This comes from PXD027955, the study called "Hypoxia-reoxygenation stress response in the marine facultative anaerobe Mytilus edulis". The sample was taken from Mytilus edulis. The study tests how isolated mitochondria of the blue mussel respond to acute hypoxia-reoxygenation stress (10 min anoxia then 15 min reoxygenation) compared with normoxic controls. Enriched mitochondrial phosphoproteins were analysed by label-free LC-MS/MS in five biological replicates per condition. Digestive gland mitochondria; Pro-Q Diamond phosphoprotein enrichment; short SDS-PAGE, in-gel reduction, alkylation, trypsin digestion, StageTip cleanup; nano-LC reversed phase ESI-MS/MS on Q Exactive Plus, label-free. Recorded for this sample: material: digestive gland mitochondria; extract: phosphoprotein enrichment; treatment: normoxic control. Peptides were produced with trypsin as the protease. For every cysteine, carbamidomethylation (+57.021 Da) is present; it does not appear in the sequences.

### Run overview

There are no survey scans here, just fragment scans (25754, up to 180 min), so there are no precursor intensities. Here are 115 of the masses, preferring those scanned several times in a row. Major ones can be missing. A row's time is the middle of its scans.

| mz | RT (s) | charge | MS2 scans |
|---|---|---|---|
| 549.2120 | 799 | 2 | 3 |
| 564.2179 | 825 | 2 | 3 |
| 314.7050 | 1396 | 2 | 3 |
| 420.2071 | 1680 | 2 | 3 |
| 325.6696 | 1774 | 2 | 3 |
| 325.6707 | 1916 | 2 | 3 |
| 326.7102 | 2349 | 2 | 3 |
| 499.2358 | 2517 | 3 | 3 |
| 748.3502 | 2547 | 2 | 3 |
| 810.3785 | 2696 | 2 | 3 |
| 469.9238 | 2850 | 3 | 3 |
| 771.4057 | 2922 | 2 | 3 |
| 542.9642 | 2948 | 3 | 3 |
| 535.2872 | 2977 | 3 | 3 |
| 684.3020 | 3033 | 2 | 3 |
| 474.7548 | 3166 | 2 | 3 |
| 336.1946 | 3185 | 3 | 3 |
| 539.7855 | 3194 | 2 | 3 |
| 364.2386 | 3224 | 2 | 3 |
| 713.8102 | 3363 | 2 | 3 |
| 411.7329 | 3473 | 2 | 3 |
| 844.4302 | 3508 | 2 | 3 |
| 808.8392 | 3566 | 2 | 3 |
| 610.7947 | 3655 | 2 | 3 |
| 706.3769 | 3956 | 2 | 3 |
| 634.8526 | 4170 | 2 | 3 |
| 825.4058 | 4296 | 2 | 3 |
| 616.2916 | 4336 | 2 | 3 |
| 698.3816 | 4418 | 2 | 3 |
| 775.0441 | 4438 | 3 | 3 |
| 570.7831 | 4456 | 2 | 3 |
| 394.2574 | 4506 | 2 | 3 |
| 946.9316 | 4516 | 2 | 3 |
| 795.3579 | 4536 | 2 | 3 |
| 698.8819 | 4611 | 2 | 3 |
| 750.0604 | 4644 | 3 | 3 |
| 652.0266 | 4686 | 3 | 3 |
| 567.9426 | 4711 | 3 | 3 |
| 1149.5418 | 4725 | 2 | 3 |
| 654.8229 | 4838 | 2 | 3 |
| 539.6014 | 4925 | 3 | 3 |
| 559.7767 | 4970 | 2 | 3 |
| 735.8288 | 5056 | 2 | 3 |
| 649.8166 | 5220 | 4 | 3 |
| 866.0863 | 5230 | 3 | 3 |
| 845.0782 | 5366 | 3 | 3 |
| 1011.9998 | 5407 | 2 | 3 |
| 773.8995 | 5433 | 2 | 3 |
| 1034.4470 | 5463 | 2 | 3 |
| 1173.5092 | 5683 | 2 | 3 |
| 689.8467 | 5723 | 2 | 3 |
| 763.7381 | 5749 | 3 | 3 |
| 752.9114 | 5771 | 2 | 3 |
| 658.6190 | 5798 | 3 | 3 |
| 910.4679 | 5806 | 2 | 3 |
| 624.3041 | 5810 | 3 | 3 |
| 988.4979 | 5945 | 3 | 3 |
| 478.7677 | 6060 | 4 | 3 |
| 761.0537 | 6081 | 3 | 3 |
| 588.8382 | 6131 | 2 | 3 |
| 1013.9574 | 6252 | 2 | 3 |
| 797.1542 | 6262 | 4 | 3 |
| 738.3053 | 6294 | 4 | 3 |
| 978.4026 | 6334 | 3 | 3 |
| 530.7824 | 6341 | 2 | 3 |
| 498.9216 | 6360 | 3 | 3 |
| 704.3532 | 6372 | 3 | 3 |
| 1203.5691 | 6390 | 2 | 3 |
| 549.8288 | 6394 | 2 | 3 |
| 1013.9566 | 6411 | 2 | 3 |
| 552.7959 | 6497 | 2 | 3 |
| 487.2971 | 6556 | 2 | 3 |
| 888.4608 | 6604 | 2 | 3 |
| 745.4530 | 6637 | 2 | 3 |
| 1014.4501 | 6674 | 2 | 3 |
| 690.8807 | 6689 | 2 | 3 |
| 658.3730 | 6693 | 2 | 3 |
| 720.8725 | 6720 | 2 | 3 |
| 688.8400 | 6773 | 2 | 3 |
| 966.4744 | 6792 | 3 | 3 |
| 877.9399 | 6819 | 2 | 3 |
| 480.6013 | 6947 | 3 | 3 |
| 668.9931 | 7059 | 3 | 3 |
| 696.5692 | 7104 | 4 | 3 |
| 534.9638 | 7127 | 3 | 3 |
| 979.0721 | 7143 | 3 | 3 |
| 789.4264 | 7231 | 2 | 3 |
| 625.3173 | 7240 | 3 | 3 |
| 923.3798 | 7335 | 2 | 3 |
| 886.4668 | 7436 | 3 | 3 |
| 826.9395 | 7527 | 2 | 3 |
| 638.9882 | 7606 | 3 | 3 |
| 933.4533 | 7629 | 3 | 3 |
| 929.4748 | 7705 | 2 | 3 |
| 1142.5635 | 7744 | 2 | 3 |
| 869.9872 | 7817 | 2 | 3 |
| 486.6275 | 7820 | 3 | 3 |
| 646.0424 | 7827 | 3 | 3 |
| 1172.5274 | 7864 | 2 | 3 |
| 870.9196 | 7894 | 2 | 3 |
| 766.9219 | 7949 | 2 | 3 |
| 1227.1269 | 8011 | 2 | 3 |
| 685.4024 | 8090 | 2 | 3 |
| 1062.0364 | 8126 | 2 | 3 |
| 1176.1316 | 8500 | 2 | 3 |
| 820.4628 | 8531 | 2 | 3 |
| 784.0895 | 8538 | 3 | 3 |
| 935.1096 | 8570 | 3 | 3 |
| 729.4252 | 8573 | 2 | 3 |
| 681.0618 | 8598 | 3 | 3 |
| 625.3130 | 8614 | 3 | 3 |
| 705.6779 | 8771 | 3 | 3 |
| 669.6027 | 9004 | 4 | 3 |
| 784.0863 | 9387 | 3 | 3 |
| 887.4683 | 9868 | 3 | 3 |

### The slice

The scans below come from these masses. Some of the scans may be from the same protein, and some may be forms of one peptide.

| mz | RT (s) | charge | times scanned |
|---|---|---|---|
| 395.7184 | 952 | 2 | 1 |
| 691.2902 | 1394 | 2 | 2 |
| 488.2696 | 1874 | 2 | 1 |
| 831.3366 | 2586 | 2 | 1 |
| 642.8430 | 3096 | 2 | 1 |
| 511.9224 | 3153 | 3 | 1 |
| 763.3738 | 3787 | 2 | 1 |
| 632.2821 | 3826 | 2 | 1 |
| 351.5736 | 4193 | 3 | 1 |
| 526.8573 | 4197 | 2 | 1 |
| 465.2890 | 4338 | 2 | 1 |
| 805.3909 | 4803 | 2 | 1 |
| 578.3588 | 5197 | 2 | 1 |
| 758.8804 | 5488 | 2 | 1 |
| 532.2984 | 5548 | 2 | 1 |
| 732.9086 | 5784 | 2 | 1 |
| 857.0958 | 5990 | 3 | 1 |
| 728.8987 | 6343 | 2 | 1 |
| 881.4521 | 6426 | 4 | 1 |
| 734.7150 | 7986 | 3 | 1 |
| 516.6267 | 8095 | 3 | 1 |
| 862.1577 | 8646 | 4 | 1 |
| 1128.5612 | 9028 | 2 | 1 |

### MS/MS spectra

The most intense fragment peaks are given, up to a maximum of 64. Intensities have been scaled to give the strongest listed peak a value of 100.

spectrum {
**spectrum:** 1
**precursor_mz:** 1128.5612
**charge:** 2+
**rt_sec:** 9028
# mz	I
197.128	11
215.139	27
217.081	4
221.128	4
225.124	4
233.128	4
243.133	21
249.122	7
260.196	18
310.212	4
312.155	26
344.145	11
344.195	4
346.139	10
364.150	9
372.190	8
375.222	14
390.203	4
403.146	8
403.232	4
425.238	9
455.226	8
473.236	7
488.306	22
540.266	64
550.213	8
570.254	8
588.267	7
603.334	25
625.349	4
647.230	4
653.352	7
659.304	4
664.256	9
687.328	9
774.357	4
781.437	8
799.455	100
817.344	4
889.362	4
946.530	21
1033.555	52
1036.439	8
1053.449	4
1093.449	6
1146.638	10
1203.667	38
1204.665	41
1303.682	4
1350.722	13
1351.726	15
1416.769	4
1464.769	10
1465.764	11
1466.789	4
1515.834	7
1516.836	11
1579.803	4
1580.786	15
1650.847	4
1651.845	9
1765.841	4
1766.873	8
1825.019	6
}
Putative peptide: ELFTDADNFGISFPVDLDIK
Est. probability: 99%
Protein: Phospholipid scramblase (MEDL_49579, A0A8S3U0V9)
Marked peaks: 260.196 = y2, 375.222 = y3, 488.306 = y4, 603.334 = y5, 799.455 = y7, 946.530 = y8, 1033.555 = y9, 1146.638 = y10, 1203.667 = y11, 1350.722 = y12, 1464.769 = y13, 1579.803 = y14, 1650.847 = y15, 1765.841 = y16, 243.133 = b2, 390.203 = b3, 1053.449 = b9, 781.437 = y7-H2O, 225.124 = b2-H2O, 372.190 = b3-H2O, 473.236 = b4-H2O, 588.267 = b5-H2O, 659.304 = b6-H2O, 889.362 = b8-NH3, 1036.439 = b9-NH3, 1093.449 = b10-NH3, 215.139 = a2, 197.128 = internal PV, 217.081 = internal TD, 221.128 = internal FT-CO, 249.122 = internal FT, 312.155 = internal PVD, 344.145 = internal DLD, 344.195 = internal FPV, 346.139 = internal FTD-H2O, 364.150 = internal FTD, 403.146 = internal TDAD, 425.238 = internal PVDL, 540.266 = internal PVDLD, 653.352 = internal PVDLDI, 1204.665 = y11 iso1, 1351.726 = y12 iso1, 1465.764 = y13 iso1

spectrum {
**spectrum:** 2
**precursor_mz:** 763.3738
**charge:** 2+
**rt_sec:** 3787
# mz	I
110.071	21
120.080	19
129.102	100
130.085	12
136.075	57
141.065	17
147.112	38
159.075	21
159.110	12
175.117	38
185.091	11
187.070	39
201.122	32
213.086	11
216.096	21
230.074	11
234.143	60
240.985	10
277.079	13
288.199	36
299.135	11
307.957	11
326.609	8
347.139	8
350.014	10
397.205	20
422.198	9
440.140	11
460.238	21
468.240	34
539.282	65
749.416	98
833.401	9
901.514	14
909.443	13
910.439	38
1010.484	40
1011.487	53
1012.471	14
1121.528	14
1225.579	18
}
Putative peptide: GEISQTCPIAAYSK at M+1
Est. probability: 99%
Protein: Oxidation resistance protein 1 (MEDL_34942, A0A8S3SL46)
Marked peaks: 147.112 = y1, 234.143 = y2, 397.205 = y3, 468.240 = y4, 539.282 = y5, 749.416 = y7, 909.443 = y8, 1010.484 = y9, 1225.579 = y11, 187.070 = b2, 129.102 = y1-H2O, 130.085 = y1-NH3, 1121.528 = y10-NH3, 159.075 = a2, 201.122 = internal IS, 216.096 = internal SQ, 136.075 = Imm-Y, 910.439 = y8 iso1, 1011.487 = y9 iso1

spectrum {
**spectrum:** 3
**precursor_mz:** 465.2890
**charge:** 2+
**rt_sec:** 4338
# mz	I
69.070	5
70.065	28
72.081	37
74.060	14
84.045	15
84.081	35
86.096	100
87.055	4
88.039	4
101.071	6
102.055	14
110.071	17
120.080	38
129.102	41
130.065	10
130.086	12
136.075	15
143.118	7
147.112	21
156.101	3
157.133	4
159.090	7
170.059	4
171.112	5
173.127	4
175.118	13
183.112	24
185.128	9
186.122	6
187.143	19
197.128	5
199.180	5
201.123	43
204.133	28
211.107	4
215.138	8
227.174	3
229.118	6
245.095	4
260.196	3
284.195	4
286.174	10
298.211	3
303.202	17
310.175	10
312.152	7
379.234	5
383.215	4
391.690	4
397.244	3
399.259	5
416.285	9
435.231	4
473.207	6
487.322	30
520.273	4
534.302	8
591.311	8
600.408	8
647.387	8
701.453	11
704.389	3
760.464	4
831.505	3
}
Putative peptide: EVTIALVGK
Est. probability: 99%
Protein: CTP synthase (glutamine hydrolyzing) (MEDL_61482, A0A8S3UUJ9)
Marked peaks: 147.112 = y1, 204.133 = y2, 303.202 = y3, 416.285 = y4, 487.322 = y5, 600.408 = y6, 701.453 = y7, 229.118 = b2, 129.102 = y1-H2O, 130.086 = y1-NH3, 186.122 = y2-H2O, 286.174 = y3-NH3, 399.259 = y4-NH3, 211.107 = b2-H2O, 312.152 = b3-H2O, 102.055 = a1, 201.123 = a2, 157.133 = internal IA-CO, 185.128 = internal IA, 187.143 = internal TI-CO, 197.128 = internal TI-H2O, 215.138 = internal TI, 284.195 = internal ALV, 298.211 = internal IAL, 72.081 = Imm-V, 74.060 = Imm-T, 84.045 = Imm-E-H2O, 84.081 = Imm-K-NH3, 86.096 = Imm-L/I

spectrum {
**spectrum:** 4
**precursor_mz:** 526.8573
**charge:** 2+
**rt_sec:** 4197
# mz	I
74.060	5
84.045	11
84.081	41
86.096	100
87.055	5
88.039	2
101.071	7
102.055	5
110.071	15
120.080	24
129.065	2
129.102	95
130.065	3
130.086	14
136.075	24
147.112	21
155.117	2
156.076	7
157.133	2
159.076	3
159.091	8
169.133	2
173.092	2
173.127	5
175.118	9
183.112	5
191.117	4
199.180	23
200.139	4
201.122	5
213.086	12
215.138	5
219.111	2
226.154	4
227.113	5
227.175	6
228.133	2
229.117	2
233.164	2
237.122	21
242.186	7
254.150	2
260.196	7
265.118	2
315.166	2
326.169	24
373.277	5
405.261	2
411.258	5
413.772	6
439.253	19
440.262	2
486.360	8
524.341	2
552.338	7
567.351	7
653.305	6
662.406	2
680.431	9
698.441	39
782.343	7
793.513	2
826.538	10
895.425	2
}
Putative peptide: LLKPDILIK
Est. probability: 99%
Protein: protein-glutamine gamma-glutamyltransferase (MEDL_66631, A0A8S3VN96)
Marked peaks: 147.112 = y1, 260.196 = y2, 373.277 = y3, 486.360 = y4, 698.441 = y6, 826.538 = y7, 413.772 = y7^2, 227.175 = b2, 567.351 = b5, 680.431 = b6, 793.513 = b7, 129.102 = y1-H2O, 130.086 = y1-NH3, 242.186 = y2-H2O, 405.261 = y7-NH3^2, 199.180 = a2, 326.169 = internal PDI, 439.253 = internal PDIL, 552.338 = internal PDILI, 84.081 = Imm-K-NH3, 86.096 = Imm-L/I, 88.039 = Imm-D

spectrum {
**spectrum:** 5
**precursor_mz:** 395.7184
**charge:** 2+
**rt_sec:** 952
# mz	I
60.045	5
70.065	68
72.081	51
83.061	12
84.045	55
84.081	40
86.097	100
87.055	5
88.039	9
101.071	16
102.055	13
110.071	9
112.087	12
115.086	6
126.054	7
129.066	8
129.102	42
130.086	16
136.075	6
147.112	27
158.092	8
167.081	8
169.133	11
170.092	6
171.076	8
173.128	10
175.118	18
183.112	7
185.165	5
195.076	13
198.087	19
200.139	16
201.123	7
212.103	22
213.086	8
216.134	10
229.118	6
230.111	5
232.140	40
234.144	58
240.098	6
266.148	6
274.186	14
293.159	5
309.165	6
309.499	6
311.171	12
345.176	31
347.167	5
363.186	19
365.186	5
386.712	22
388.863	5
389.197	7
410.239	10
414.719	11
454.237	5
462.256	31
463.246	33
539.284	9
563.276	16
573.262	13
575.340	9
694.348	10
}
Putative peptide: QSIVESK
Est. probability: 99%
Protein: protein-glutamine gamma-glutamyltransferase (MEDL_66631, A0A8S3VN96)
Marked peaks: 147.112 = y1, 234.144 = y2, 363.186 = y3, 462.256 = y4, 575.340 = y5, 129.102 = y1-H2O, 130.086 = y1-NH3, 216.134 = y2-H2O, 345.176 = y3-H2O, 198.087 = b2-H2O, 311.171 = b3-H2O, 410.239 = b4-H2O, 539.284 = b5-H2O, 101.071 = a1, 386.712 = precursor-H2O^2, 173.128 = internal SI-CO, 183.112 = internal SI-H2O, 201.123 = internal SI, 229.118 = internal VE, 60.045 = Imm-S, 72.081 = Imm-V, 84.045 = Imm-E-H2O, 84.081 = Imm-K-NH3, 86.097 = Imm-L/I, 102.055 = Imm-E

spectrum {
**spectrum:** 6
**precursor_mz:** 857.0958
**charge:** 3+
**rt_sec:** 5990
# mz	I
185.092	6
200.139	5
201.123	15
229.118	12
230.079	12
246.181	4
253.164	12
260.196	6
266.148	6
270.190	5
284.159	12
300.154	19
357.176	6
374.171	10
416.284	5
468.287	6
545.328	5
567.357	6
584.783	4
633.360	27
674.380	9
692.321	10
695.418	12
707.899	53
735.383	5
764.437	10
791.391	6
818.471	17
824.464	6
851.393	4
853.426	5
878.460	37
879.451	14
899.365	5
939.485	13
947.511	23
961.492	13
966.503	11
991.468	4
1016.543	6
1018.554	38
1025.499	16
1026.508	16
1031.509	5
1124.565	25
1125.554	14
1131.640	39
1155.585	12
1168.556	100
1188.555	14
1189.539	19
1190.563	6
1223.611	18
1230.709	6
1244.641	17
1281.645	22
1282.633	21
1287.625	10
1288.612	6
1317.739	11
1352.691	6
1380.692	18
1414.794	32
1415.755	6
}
Putative peptide: IRPTVQEDGGDIVYM[+15.9949]GFEEGIVK at M+1
Est. probability: 99%
Protein: NFU1 iron-sulfur cluster scaffold homolog, mitochondrial (MEDL_25145, A0A8S3RXF6)
Marked peaks: 246.181 = y2, 416.284 = y4, 545.328 = y5, 674.380 = y6, 878.460 = y8, 1025.499 = y9, 1188.555 = y10, 1287.625 = y11, 270.190 = b2, 468.287 = b4, 567.357 = b5, 695.418 = b6, 824.464 = b7, 939.485 = b8, 1168.556 = b11, 584.783 = b11^2, 1281.645 = b12, 1380.692 = b13, 961.492 = y9-CH4SO, 1124.565 = y10-CH4SO, 253.164 = b2-NH3, 300.154 = internal EGI, 357.176 = internal VQE, 1026.508 = y9 iso1

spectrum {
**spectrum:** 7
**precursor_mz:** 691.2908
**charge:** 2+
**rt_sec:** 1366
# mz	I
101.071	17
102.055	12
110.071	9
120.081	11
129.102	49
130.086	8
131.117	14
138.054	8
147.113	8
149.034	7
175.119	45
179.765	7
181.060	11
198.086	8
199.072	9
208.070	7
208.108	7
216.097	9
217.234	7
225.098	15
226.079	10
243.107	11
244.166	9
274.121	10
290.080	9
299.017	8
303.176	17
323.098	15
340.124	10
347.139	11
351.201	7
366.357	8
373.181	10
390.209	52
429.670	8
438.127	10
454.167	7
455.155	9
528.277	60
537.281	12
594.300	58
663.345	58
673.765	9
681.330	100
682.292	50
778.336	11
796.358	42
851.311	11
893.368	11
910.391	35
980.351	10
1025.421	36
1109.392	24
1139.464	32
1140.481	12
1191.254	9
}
Putative peptide: QNNDNDSGFSQR
Est. probability: 99%
Protein: OCIA domain-containing protein (MEDL_19225, A0A8S3R6L1)
Marked peaks: 175.119 = y1, 303.176 = y2, 390.209 = y3, 537.281 = y4, 594.300 = y5, 681.330 = y6, 796.358 = y7, 910.391 = y8, 1025.421 = y9, 1139.464 = y10, 243.107 = b2, 373.181 = y3-NH3, 778.336 = y7-H2O, 893.368 = y8-NH3, 225.098 = b2-H2O, 226.079 = b2-NH3, 340.124 = b3-NH3, 454.167 = b4-H2O, 455.155 = b4-NH3, 101.071 = a1, 682.292 = precursor-H2O^2, 198.086 = internal SQ-H2O, 216.097 = internal SQ, 120.081 = Imm-F

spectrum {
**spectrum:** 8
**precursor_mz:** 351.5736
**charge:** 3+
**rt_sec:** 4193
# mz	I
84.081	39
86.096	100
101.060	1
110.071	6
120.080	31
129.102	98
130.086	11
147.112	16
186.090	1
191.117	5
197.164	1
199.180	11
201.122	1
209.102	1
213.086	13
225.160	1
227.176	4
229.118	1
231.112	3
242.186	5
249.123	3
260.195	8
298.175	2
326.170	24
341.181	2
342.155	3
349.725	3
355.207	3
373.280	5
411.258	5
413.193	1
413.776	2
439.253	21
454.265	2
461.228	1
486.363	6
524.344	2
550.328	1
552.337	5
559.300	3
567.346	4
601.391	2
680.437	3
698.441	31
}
Same neutral mass as scan 4, in a different charge state and at about the same time. Recurring here: scan 4's b5, b6, y1, y2, y3, y4, y6 and y7^2.
Putative peptide: LLKPDILIK
Est. probability: 99%
Protein: protein-glutamine gamma-glutamyltransferase (MEDL_66631, A0A8S3VN96)
Marked peaks: 147.112 = y1, 260.195 = y2, 373.280 = y3, 486.363 = y4, 601.391 = y5, 698.441 = y6, 349.725 = y6^2, 413.776 = y7^2, 227.176 = b2, 567.346 = b5, 680.437 = b6, 129.102 = y1-H2O, 130.086 = y1-NH3, 242.186 = y2-H2O, 550.328 = b5-NH3, 199.180 = a2, 201.122 = internal DI-CO, 213.086 = internal PD, 229.118 = internal DI, 326.170 = internal PDI, 341.181 = internal KPD, 439.253 = internal PDIL, 454.265 = internal LKPD, 552.337 = internal PDILI, 84.081 = Imm-K-NH3, 86.096 = Imm-L/I

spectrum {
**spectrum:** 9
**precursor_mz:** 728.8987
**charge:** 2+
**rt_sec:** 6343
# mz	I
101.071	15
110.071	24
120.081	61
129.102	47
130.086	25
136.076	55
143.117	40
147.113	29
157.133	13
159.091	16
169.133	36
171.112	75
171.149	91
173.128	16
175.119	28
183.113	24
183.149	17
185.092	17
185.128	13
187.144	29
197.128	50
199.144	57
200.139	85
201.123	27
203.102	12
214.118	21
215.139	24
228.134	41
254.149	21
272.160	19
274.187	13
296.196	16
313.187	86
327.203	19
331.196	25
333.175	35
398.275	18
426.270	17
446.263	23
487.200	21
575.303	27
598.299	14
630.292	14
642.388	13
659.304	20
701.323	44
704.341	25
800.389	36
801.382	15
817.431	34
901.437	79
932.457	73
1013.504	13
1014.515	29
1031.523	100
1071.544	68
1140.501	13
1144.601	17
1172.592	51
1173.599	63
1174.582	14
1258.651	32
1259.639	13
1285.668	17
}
Putative peptide: unidentified

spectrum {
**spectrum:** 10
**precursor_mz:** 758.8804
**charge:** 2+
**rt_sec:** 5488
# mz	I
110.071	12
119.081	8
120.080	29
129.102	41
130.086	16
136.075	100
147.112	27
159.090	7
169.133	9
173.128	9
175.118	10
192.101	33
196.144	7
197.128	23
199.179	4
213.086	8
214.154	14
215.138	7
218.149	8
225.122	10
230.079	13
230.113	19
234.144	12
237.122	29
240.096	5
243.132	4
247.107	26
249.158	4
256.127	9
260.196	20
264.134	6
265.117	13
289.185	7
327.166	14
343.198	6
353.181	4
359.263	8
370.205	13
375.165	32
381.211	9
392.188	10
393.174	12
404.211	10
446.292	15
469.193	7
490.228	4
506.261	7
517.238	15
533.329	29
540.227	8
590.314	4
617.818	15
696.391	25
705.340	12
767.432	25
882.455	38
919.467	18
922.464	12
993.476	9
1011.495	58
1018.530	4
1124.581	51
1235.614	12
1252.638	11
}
Putative peptide: YTQLEDAYSSVIK
Est. probability: 99%
Protein: CTP synthase (glutamine hydrolyzing) (MEDL_61482, A0A8S3UUJ9)
Marked peaks: 147.112 = y1, 260.196 = y2, 359.263 = y3, 446.292 = y4, 533.329 = y5, 696.391 = y6, 767.432 = y7, 882.455 = y8, 1011.495 = y9, 1124.581 = y10, 1252.638 = y11, 265.117 = b2, 393.174 = b3, 506.261 = b4, 129.102 = y1-H2O, 130.086 = y1-NH3, 993.476 = y9-H2O, 1235.614 = y11-NH3, 617.818 = y11-H2O^2, 247.107 = b2-H2O, 375.165 = b3-H2O, 237.122 = a2, 215.138 = internal LE-CO, 225.122 = internal LE-H2O, 230.113 = internal TQ, 243.132 = internal LE, 343.198 = internal TQL, 136.075 = Imm-Y

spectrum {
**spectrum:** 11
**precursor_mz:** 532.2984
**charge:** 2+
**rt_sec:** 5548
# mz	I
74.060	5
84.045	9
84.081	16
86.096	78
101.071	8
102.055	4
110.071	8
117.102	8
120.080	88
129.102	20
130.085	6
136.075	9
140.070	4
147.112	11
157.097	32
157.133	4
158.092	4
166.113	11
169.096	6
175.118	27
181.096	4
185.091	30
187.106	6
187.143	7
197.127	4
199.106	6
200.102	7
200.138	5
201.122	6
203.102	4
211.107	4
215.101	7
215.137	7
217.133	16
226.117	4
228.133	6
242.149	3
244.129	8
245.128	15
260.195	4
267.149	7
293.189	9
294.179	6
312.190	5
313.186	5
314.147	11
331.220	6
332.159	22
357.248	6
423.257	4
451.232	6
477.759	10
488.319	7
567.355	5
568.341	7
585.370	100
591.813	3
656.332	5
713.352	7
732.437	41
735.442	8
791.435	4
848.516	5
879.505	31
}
Putative peptide: SPFFPTIVR
Est. probability: 99%
Protein: Anion exchange protein (MEDL_18533, A0A8S3R493)
Marked peaks: 175.118 = y1, 488.319 = y4, 585.370 = y5, 293.189 = y5^2, 732.437 = y6, 879.505 = y7, 185.091 = b2, 332.159 = b3, 158.092 = y1-NH3, 567.355 = y5-H2O, 568.341 = y5-NH3, 314.147 = b3-H2O, 157.097 = a2, 181.096 = internal PT-H2O, 187.143 = internal TI-CO, 197.127 = internal TI-H2O, 199.106 = internal PT, 215.137 = internal TI, 217.133 = internal PF-CO, 245.128 = internal PF, 294.179 = internal PTI-H2O, 312.190 = internal PTI, 74.060 = Imm-T, 86.096 = Imm-L/I, 120.080 = Imm-F

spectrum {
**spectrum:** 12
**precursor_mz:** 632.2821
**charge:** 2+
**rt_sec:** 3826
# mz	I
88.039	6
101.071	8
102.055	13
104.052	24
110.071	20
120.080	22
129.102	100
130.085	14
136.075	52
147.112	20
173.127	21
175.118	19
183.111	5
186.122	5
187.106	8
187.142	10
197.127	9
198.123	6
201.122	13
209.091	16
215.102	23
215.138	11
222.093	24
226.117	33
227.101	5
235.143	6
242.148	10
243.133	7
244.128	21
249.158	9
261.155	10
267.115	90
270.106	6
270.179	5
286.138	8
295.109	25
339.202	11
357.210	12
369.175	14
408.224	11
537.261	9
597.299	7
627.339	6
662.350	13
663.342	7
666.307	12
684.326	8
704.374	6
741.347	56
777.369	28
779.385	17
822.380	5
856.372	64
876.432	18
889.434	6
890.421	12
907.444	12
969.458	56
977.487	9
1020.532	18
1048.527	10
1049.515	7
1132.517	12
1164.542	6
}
Putative peptide: MYIN[+0.9840]GSTTGYR
Est. probability: 90%
Protein: protein-glutamine gamma-glutamyltransferase (MEDL_66631, A0A8S3VN96)
Marked peaks: 175.118 = y1, 597.299 = y5, 684.326 = y6, 741.347 = y7, 856.372 = y8, 969.458 = y9, 1132.517 = y10, 295.109 = b2, 267.115 = a2, 286.138 = internal IN[+0.9840]G, 104.052 = Imm-M, 136.075 = Imm-Y

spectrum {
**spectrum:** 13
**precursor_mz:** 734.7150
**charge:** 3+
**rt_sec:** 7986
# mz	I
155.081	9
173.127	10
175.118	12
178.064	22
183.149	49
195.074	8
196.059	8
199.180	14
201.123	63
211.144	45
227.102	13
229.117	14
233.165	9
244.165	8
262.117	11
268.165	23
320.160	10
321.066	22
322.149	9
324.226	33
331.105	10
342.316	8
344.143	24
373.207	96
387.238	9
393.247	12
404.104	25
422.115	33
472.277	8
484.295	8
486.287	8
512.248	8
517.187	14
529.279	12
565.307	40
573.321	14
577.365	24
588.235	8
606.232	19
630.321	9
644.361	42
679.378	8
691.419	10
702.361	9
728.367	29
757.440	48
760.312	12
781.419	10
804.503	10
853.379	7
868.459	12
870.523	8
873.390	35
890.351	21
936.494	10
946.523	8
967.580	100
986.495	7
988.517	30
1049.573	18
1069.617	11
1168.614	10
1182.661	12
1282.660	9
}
Putative peptide: CCTIAPGLFNTPLLASLPEK
Est. probability: 99%
Protein: 3-hydroxyacyl-CoA dehydrogenase type-2 (MEDL_30138, A0A8S3SHT2)
Marked peaks: 373.207 = y3, 486.287 = y4, 573.321 = y5, 644.361 = y6, 757.440 = y7, 870.523 = y8, 967.580 = y9, 484.295 = y9^2, 1182.661 = y11, 321.066 = b2, 422.115 = b3, 606.232 = b5, 760.312 = b7, 873.390 = b8, 404.104 = b3-H2O, 517.187 = b4-H2O, 155.081 = internal PG, 173.127 = internal SL-CO, 183.149 = internal PL-CO, 201.123 = internal SL, 211.144 = internal PL, 227.102 = internal PE, 262.117 = internal FN, 268.165 = internal PGL, 324.226 = internal PLL, 630.321 = internal PGLFNT

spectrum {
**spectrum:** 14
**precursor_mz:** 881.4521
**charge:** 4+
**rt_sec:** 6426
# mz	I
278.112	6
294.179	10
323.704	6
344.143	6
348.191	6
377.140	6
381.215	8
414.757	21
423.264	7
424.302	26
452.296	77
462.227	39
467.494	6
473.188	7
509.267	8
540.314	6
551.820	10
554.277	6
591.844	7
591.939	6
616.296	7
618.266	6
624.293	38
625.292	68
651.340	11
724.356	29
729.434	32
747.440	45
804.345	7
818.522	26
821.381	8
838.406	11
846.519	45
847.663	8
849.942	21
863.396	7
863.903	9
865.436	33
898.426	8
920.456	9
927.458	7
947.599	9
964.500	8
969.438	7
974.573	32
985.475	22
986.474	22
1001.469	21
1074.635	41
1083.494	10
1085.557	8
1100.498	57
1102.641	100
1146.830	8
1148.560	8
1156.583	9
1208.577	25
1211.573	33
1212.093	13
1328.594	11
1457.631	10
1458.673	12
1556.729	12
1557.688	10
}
Putative peptide: RPVVPPTVQQPPVSQDLQVEDIDFNVYNNSK
Est. probability: 99%
Protein: protein-glutamine gamma-glutamyltransferase (MEDL_66631, A0A8S3VN96)
Marked peaks: 348.191 = y3, 462.227 = y4, 625.292 = y5, 724.356 = y6, 838.406 = y7, 985.475 = y8, 1100.498 = y9, 1328.594 = y11, 1457.631 = y12, 1556.729 = y13, 452.296 = b4, 323.704 = b6^2, 747.440 = b7, 846.519 = b8, 974.573 = b9, 1102.641 = b10, 551.820 = b10^2, 821.381 = y7-NH3, 1083.494 = y9-NH3, 729.434 = b7-H2O, 414.757 = b8-H2O^2, 591.844 = b11-NH3^2, 424.302 = a4, 818.522 = a8, 1074.635 = a10, 278.112 = internal YN, 294.179 = internal VPP, 344.143 = internal VED, 381.215 = internal PPVS, 473.188 = internal EDID, 509.267 = internal PPVSQ, 624.293 = internal PPVSQD, 651.340 = internal PPTVQQ, 986.474 = y8 iso1

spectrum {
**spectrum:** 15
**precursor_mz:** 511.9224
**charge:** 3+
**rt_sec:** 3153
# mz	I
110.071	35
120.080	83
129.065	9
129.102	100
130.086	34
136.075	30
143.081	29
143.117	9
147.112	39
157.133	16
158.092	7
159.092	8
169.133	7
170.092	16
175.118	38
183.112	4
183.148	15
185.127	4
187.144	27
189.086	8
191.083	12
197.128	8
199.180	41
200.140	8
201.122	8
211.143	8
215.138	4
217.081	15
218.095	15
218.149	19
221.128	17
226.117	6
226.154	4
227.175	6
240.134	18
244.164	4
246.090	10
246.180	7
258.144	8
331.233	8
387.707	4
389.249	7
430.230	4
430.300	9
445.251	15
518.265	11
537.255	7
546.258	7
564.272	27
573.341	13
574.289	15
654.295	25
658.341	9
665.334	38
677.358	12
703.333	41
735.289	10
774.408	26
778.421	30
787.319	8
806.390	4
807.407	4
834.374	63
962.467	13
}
Putative peptide: LITDEKMEEGNVR
Est. probability: 99%
Protein: ABC-type glutathione-S-conjugate transporter (MEDL_54967, A0A8S3UKN4)
Marked peaks: 175.118 = y1, 445.251 = y4, 574.289 = y5, 703.333 = y6, 834.374 = y7, 962.467 = y8, 546.258 = y9^2, 654.295 = y11^2, 227.175 = b2, 158.092 = y1-NH3, 537.255 = y9-H2O^2, 199.180 = a2

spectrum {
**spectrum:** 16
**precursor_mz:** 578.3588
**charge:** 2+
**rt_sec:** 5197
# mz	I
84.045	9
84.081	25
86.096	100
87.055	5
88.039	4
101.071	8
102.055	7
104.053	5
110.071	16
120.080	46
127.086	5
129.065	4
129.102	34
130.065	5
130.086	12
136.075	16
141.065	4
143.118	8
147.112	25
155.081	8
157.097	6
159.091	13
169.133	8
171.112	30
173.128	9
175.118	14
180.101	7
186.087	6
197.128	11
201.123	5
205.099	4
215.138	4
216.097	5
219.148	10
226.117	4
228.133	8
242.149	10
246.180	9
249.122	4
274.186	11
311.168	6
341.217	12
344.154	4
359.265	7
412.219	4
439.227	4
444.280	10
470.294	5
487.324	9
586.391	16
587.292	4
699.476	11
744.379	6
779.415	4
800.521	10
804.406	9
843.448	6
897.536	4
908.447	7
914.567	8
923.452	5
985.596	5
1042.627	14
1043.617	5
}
Putative peptide: LGANTLVQLVK
Est. probability: 99%
Protein: FAS1 domain-containing protein (MEDL_64573, A0A8S3V5S4)
Marked peaks: 147.112 = y1, 246.180 = y2, 359.265 = y3, 487.324 = y4, 586.391 = y5, 699.476 = y6, 800.521 = y7, 914.567 = y8, 985.596 = y9, 1042.627 = y10, 171.112 = b2, 242.149 = b3, 129.102 = y1-H2O, 130.086 = y1-NH3, 470.294 = y4-NH3, 897.536 = y8-NH3, 439.227 = b5-H2O, 143.118 = a2, 129.065 = internal GA, 186.087 = internal AN, 197.128 = internal TL-H2O, 215.138 = internal TL, 216.097 = internal NT, 228.133 = internal VQ, 341.217 = internal LVQ, 344.154 = internal GANT, 84.045 = Imm-Q-NH3, 84.081 = Imm-K-NH3, 86.096 = Imm-L/I, 87.055 = Imm-N, 101.071 = Imm-Q

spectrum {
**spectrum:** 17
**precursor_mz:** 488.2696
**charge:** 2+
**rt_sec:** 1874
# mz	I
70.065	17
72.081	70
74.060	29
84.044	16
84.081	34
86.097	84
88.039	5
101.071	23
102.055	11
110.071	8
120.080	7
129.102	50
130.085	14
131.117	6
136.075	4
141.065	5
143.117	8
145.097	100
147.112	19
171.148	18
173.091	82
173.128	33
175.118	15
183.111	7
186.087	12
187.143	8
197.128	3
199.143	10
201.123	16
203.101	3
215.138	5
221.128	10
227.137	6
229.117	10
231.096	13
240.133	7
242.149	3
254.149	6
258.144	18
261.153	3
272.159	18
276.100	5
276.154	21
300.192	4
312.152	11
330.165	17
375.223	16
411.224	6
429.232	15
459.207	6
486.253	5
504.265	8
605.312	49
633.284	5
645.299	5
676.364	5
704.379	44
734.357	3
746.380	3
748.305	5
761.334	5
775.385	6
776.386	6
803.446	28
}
Putative peptide: TAVVTEVEK
Est. probability: 99%
Protein: ATP-dependent DNA helicase (MEDL_58991, A0A8S3USL1)
Marked peaks: 147.112 = y1, 276.154 = y2, 375.223 = y3, 504.265 = y4, 605.312 = y5, 704.379 = y6, 803.446 = y7, 173.091 = b2, 272.159 = b3, 129.102 = y1-H2O, 130.085 = y1-NH3, 258.144 = y2-H2O, 486.253 = y4-H2O, 429.232 = y8-NH3^2, 254.149 = b3-H2O, 74.060 = a1, 145.097 = a2, 171.148 = internal VV-CO, 173.128 = internal VT-CO, 183.111 = internal VT-H2O, 199.143 = internal VV, 201.123 = internal VT, 203.101 = internal TE-CO, 229.117 = internal EV, 231.096 = internal TE, 300.192 = internal VVT, 312.152 = internal VTE-H2O, 330.165 = internal VTE, 459.207 = internal TEVE, 72.081 = Imm-V, 84.044 = Imm-E-H2O, 84.081 = Imm-K-NH3, 102.055 = Imm-E

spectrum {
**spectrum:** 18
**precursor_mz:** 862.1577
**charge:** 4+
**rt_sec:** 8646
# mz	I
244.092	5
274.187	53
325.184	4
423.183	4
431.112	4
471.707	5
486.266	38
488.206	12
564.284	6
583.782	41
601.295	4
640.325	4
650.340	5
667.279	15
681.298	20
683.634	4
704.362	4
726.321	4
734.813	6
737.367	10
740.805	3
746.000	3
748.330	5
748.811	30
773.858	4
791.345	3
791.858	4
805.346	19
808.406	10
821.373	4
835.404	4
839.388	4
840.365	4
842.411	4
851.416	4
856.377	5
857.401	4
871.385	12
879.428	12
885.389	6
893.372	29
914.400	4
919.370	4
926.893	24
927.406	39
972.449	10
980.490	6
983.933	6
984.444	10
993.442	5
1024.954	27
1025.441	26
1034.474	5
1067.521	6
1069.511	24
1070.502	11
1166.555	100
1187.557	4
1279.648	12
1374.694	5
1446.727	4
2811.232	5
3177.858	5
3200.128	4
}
Putative peptide: SREDIM[+15.9949]HGFDEYLDQLTVLPPGQWDPDVR at M+1
Est. probability: 98%
Protein: Anion exchange protein (MEDL_18533, A0A8S3R493)
Marked peaks: 274.187 = y2, 486.266 = y4, 972.449 = y8, 1069.511 = y9, 1166.555 = y10, 583.782 = y10^2, 1279.648 = y11, 640.325 = y11^2, 488.206 = b4, 601.295 = b5, 748.330 = b6, 885.389 = b7, 471.707 = b8^2, 667.279 = b11^2, 748.811 = b12^2, 805.346 = b13^2, 926.893 = b15^2, 1024.954 = b17-H2O^2, 1025.441 = b17-NH3^2, 857.401 = precursor-H2O^4, 244.092 = internal DQ, 681.298 = internal PPGQWD

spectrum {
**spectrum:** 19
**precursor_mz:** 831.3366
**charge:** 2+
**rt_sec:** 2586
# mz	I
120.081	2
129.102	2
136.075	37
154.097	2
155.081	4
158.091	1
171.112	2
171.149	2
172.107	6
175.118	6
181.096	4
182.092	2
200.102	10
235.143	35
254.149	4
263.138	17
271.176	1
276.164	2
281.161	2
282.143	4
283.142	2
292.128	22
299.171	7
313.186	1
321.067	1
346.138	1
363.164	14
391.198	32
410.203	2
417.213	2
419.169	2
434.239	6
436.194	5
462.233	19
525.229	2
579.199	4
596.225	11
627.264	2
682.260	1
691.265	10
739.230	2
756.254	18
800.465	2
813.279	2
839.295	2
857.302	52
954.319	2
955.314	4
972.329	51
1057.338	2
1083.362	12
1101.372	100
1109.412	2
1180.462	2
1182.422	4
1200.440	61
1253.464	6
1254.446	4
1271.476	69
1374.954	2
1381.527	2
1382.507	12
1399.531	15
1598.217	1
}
Putative peptide: VYQAVEDTCCCTR
Est. probability: 99%
Protein: Phospholipid scramblase (MEDL_49579, A0A8S3U0V9)
Marked peaks: 175.118 = y1, 276.164 = y2, 436.194 = y3, 596.225 = y4, 756.254 = y5, 857.302 = y6, 972.329 = y7, 1101.372 = y8, 1200.440 = y9, 1271.476 = y10, 1399.531 = y11, 263.138 = b2, 391.198 = b3, 462.233 = b4, 158.091 = y1-NH3, 419.169 = y3-NH3, 579.199 = y4-NH3, 739.230 = y5-NH3, 839.295 = y6-H2O, 954.319 = y7-H2O, 1083.362 = y8-H2O, 1182.422 = y9-H2O, 1253.464 = y10-H2O, 1254.446 = y10-NH3, 1381.527 = y11-H2O, 1382.507 = y11-NH3, 691.265 = y11-H2O^2, 235.143 = a2, 434.239 = a4, 171.112 = internal AV, 172.107 = internal QA-CO, 200.102 = internal QA, 292.128 = internal YQ, 299.171 = internal QAV, 321.067 = internal CC, 363.164 = internal YQA, 136.075 = Imm-Y

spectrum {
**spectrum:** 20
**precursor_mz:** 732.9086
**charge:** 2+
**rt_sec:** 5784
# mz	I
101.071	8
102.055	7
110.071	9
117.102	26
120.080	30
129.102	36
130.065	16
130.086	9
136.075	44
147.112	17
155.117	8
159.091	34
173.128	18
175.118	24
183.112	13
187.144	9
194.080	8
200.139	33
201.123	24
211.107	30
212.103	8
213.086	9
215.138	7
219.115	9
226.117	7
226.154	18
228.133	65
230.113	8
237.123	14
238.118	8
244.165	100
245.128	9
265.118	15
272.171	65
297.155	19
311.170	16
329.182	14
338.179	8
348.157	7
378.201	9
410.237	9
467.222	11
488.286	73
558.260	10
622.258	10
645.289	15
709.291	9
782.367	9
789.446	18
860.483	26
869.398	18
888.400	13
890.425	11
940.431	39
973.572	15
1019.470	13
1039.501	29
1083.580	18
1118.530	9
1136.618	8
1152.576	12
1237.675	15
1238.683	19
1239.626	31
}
Putative peptide: VQTYLASTIPFPK
Est. probability: 99%
Protein: 3-hydroxyacyl-CoA dehydrogenase type-2 (MEDL_30138, A0A8S3SHT2)
Marked peaks: 147.112 = y1, 244.165 = y2, 488.286 = y4, 789.446 = y7, 860.483 = y8, 973.572 = y9, 1237.675 = y11, 228.133 = b2, 329.182 = b3, 129.102 = y1-H2O, 130.086 = y1-NH3, 226.154 = y2-H2O, 211.107 = b2-NH3, 311.170 = b3-H2O, 200.139 = a2, 187.144 = internal TI-CO, 212.103 = internal QT-H2O, 215.138 = internal TI, 230.113 = internal QT, 237.123 = internal TY-CO, 245.128 = internal PF, 265.118 = internal TY, 378.201 = internal TYL, 101.071 = Imm-Q, 120.080 = Imm-F, 136.075 = Imm-Y, 1238.683 = y11 iso1

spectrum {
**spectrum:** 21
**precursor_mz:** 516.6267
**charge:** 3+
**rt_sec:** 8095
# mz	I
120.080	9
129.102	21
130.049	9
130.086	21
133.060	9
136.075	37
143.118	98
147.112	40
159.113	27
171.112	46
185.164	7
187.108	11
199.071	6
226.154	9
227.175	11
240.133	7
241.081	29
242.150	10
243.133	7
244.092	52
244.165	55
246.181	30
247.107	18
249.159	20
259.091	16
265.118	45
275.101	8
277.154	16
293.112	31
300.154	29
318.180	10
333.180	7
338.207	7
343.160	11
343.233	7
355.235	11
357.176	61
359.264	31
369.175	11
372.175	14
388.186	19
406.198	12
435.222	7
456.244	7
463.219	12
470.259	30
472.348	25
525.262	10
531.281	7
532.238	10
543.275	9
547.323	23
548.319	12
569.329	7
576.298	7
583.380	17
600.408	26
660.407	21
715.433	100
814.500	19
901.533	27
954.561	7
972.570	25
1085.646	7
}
Putative peptide: GLEYLASVDQLLVK
Est. probability: 99%
Protein: Phospholipid scramblase (MEDL_49579, A0A8S3U0V9)
Marked peaks: 147.112 = y1, 246.181 = y2, 359.264 = y3, 472.348 = y4, 600.408 = y5, 715.433 = y6, 814.500 = y7, 901.533 = y8, 972.570 = y9, 1085.646 = y10, 171.112 = b2, 300.154 = b3, 463.219 = b4, 576.298 = b5, 129.102 = y1-H2O, 130.086 = y1-NH3, 583.380 = y5-NH3, 954.561 = y9-H2O, 143.118 = a2, 435.222 = a4, 159.113 = internal SV-CO, 187.108 = internal SV, 227.175 = internal LL, 242.150 = internal QL, 243.133 = internal LE, 244.092 = internal DQ, 249.159 = internal YL-CO, 265.118 = internal EY-CO, 275.101 = internal EY-H2O, 277.154 = internal YL, 293.112 = internal EY, 343.160 = internal VDQ, 355.235 = internal QLL, 357.176 = internal DQL, 388.186 = internal LEY-H2O, 406.198 = internal LEY, 456.244 = internal VDQL, 470.259 = internal DQLL, 136.075 = Imm-Y

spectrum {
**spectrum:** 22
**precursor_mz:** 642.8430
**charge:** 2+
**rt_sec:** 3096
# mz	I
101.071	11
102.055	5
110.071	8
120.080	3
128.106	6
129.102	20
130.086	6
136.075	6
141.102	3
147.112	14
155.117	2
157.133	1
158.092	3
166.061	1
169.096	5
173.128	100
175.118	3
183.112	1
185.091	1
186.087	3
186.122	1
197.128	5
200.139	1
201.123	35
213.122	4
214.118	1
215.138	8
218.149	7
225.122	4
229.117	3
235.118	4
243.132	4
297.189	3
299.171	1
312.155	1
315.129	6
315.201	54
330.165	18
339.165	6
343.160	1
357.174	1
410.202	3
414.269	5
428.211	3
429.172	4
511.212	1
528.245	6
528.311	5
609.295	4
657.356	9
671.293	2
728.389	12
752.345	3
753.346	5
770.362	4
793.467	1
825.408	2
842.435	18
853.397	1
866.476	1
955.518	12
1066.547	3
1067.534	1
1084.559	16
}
Putative peptide: TVELNAENVPAK
Est. probability: 99%
Protein: protein-glutamine gamma-glutamyltransferase (MEDL_66631, A0A8S3VN96)
Marked peaks: 147.112 = y1, 218.149 = y2, 315.201 = y3, 414.269 = y4, 528.311 = y5, 657.356 = y6, 728.389 = y7, 842.435 = y8, 955.518 = y9, 1084.559 = y10, 201.123 = b2, 330.165 = b3, 1067.534 = b10, 129.102 = y1-H2O, 130.086 = y1-NH3, 200.139 = y2-H2O, 297.189 = y3-H2O, 825.408 = y8-NH3, 1066.547 = y10-H2O, 183.112 = b2-H2O, 312.155 = b3-H2O, 853.397 = b8-H2O, 173.128 = a2, 141.102 = internal PA-CO, 158.092 = internal NA-CO, 169.096 = internal PA, 186.087 = internal NA, 186.122 = internal NV-CO, 197.128 = internal VP, 214.118 = internal NV, 215.138 = internal EL-CO, 225.122 = internal EL-H2O, 229.117 = internal VE, 243.132 = internal EL, 299.171 = internal LNA, 315.129 = internal NAE, 339.165 = internal ELN-H2O, 343.160 = internal ENV, 357.174 = internal ELN, 428.211 = internal ELNA, 429.172 = internal NAEN, 102.055 = Imm-E

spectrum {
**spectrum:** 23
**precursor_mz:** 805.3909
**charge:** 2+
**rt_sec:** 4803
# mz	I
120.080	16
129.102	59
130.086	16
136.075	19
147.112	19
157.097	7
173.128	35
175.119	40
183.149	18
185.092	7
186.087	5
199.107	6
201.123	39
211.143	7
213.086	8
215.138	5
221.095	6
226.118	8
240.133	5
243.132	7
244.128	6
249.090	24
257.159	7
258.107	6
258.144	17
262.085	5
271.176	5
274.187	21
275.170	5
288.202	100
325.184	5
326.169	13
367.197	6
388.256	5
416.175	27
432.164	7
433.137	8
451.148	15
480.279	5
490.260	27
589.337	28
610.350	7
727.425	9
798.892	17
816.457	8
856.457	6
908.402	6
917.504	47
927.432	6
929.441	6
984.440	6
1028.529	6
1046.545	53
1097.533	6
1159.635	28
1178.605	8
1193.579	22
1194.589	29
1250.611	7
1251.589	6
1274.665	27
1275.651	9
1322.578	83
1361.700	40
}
Putative peptide: M[+15.9949]TSDLETNIVSVER
Est. probability: 98%
Protein: ABC-type glutathione-S-conjugate transporter (MEDL_54967, A0A8S3UKN4)
Marked peaks: 175.119 = y1, 490.260 = y4, 589.337 = y5, 816.457 = y7, 917.504 = y8, 1046.545 = y9, 1159.635 = y10, 1274.665 = y11, 1361.700 = y12, 249.090 = b2, 451.148 = b4, 1028.529 = y9-H2O, 185.092 = b2-CH4SO, 433.137 = b4-H2O, 221.095 = a2

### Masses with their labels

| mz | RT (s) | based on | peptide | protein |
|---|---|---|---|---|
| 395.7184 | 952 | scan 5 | QSIVESK | protein-glutamine gamma-glutamyltransferase (A0A8S3VN96) |
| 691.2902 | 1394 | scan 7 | QNNDNDSGFSQR | OCIA domain-containing protein (A0A8S3R6L1) |
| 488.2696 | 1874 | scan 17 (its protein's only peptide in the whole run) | TAVVTEVEK | ATP-dependent DNA helicase (A0A8S3USL1) (rests on one peptide) |
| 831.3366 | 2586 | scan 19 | VYQAVEDTCCCTR | Phospholipid scramblase (A0A8S3U0V9) |
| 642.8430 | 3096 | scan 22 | TVELNAENVPAK | protein-glutamine gamma-glutamyltransferase (A0A8S3VN96) |
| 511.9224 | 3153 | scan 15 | LITDEKMEEGNVR | ABC-type glutathione-S-conjugate transporter (A0A8S3UKN4) |
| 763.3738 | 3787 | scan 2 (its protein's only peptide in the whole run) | GEISQTCPIAAYSK at M+1 | Oxidation resistance protein 1 (A0A8S3SL46) (rests on one peptide) |
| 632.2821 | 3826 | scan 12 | MYIN[+0.9840]GSTTGYR | protein-glutamine gamma-glutamyltransferase (A0A8S3VN96) |
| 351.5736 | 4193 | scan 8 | LLKPDILIK | protein-glutamine gamma-glutamyltransferase (A0A8S3VN96) |
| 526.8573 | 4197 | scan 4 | LLKPDILIK | protein-glutamine gamma-glutamyltransferase (A0A8S3VN96) |
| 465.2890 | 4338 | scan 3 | EVTIALVGK | CTP synthase (glutamine hydrolyzing) (A0A8S3UUJ9) |
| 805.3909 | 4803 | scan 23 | M[+15.9949]TSDLETNIVSVER | ABC-type glutathione-S-conjugate transporter (A0A8S3UKN4) |
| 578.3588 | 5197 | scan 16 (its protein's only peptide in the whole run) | LGANTLVQLVK | FAS1 domain-containing protein (A0A8S3V5S4) (rests on one peptide) |
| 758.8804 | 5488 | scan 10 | YTQLEDAYSSVIK | CTP synthase (glutamine hydrolyzing) (A0A8S3UUJ9) |
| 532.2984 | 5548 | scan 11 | SPFFPTIVR | Anion exchange protein (A0A8S3R493) |
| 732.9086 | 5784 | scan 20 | VQTYLASTIPFPK | 3-hydroxyacyl-CoA dehydrogenase type-2 (A0A8S3SHT2) |
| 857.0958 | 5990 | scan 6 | IRPTVQEDGGDIVYM[+15.9949]GFEEGIVK at M+1 | NFU1 iron-sulfur cluster scaffold homolog, mitochondrial (A0A8S3RXF6) |
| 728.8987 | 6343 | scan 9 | unlabelled | - |
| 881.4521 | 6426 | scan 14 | RPVVPPTVQQPPVSQDLQVEDIDFNVYNNSK | protein-glutamine gamma-glutamyltransferase (A0A8S3VN96) |
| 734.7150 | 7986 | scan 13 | CCTIAPGLFNTPLLASLPEK | 3-hydroxyacyl-CoA dehydrogenase type-2 (A0A8S3SHT2) |
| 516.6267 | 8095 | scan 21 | GLEYLASVDQLLVK | Phospholipid scramblase (A0A8S3U0V9) |
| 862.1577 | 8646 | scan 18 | SREDIM[+15.9949]HGFDEYLDQLTVLPPGQWDPDVR at M+1 | Anion exchange protein (A0A8S3R493) |
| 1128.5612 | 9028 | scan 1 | ELFTDADNFGISFPVDLDIK | Phospholipid scramblase (A0A8S3U0V9) |

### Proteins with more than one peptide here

- Scans 1, 19 and 21: 3 peptides of Phospholipid scramblase (MEDL_49579, A0A8S3U0V9). These scans cover residues 45-58, 86-98 and 250-269 of its 302 residues.
- Scans 3 and 10: 2 peptides of CTP synthase (glutamine hydrolyzing) (MEDL_61482, A0A8S3UUJ9). These scans cover residues 18-39 of its 314 residues.
- Scans 4, 5, 8, 12, 14 and 22: 5 peptides of protein-glutamine gamma-glutamyltransferase (MEDL_66631, A0A8S3VN96). These scans cover residues 61-71, 117-147, 640-651, 698-706 and 751-757 of its 798 residues.
- Scans 11 and 18: 2 peptides of Anion exchange protein (MEDL_18533, A0A8S3R493). These scans cover residues 298-326 and 639-647 of its 1028 residues.
- Scans 13 and 20: 2 peptides of 3-hydroxyacyl-CoA dehydrogenase type-2 (MEDL_30138, A0A8S3SHT2). These scans cover residues 191-223 of its 259 residues.
- Scans 15 and 23: 2 peptides of ABC-type glutathione-S-conjugate transporter (MEDL_54967, A0A8S3UKN4). These scans cover residues 918-930 and 1233-1246 of its 1776 residues.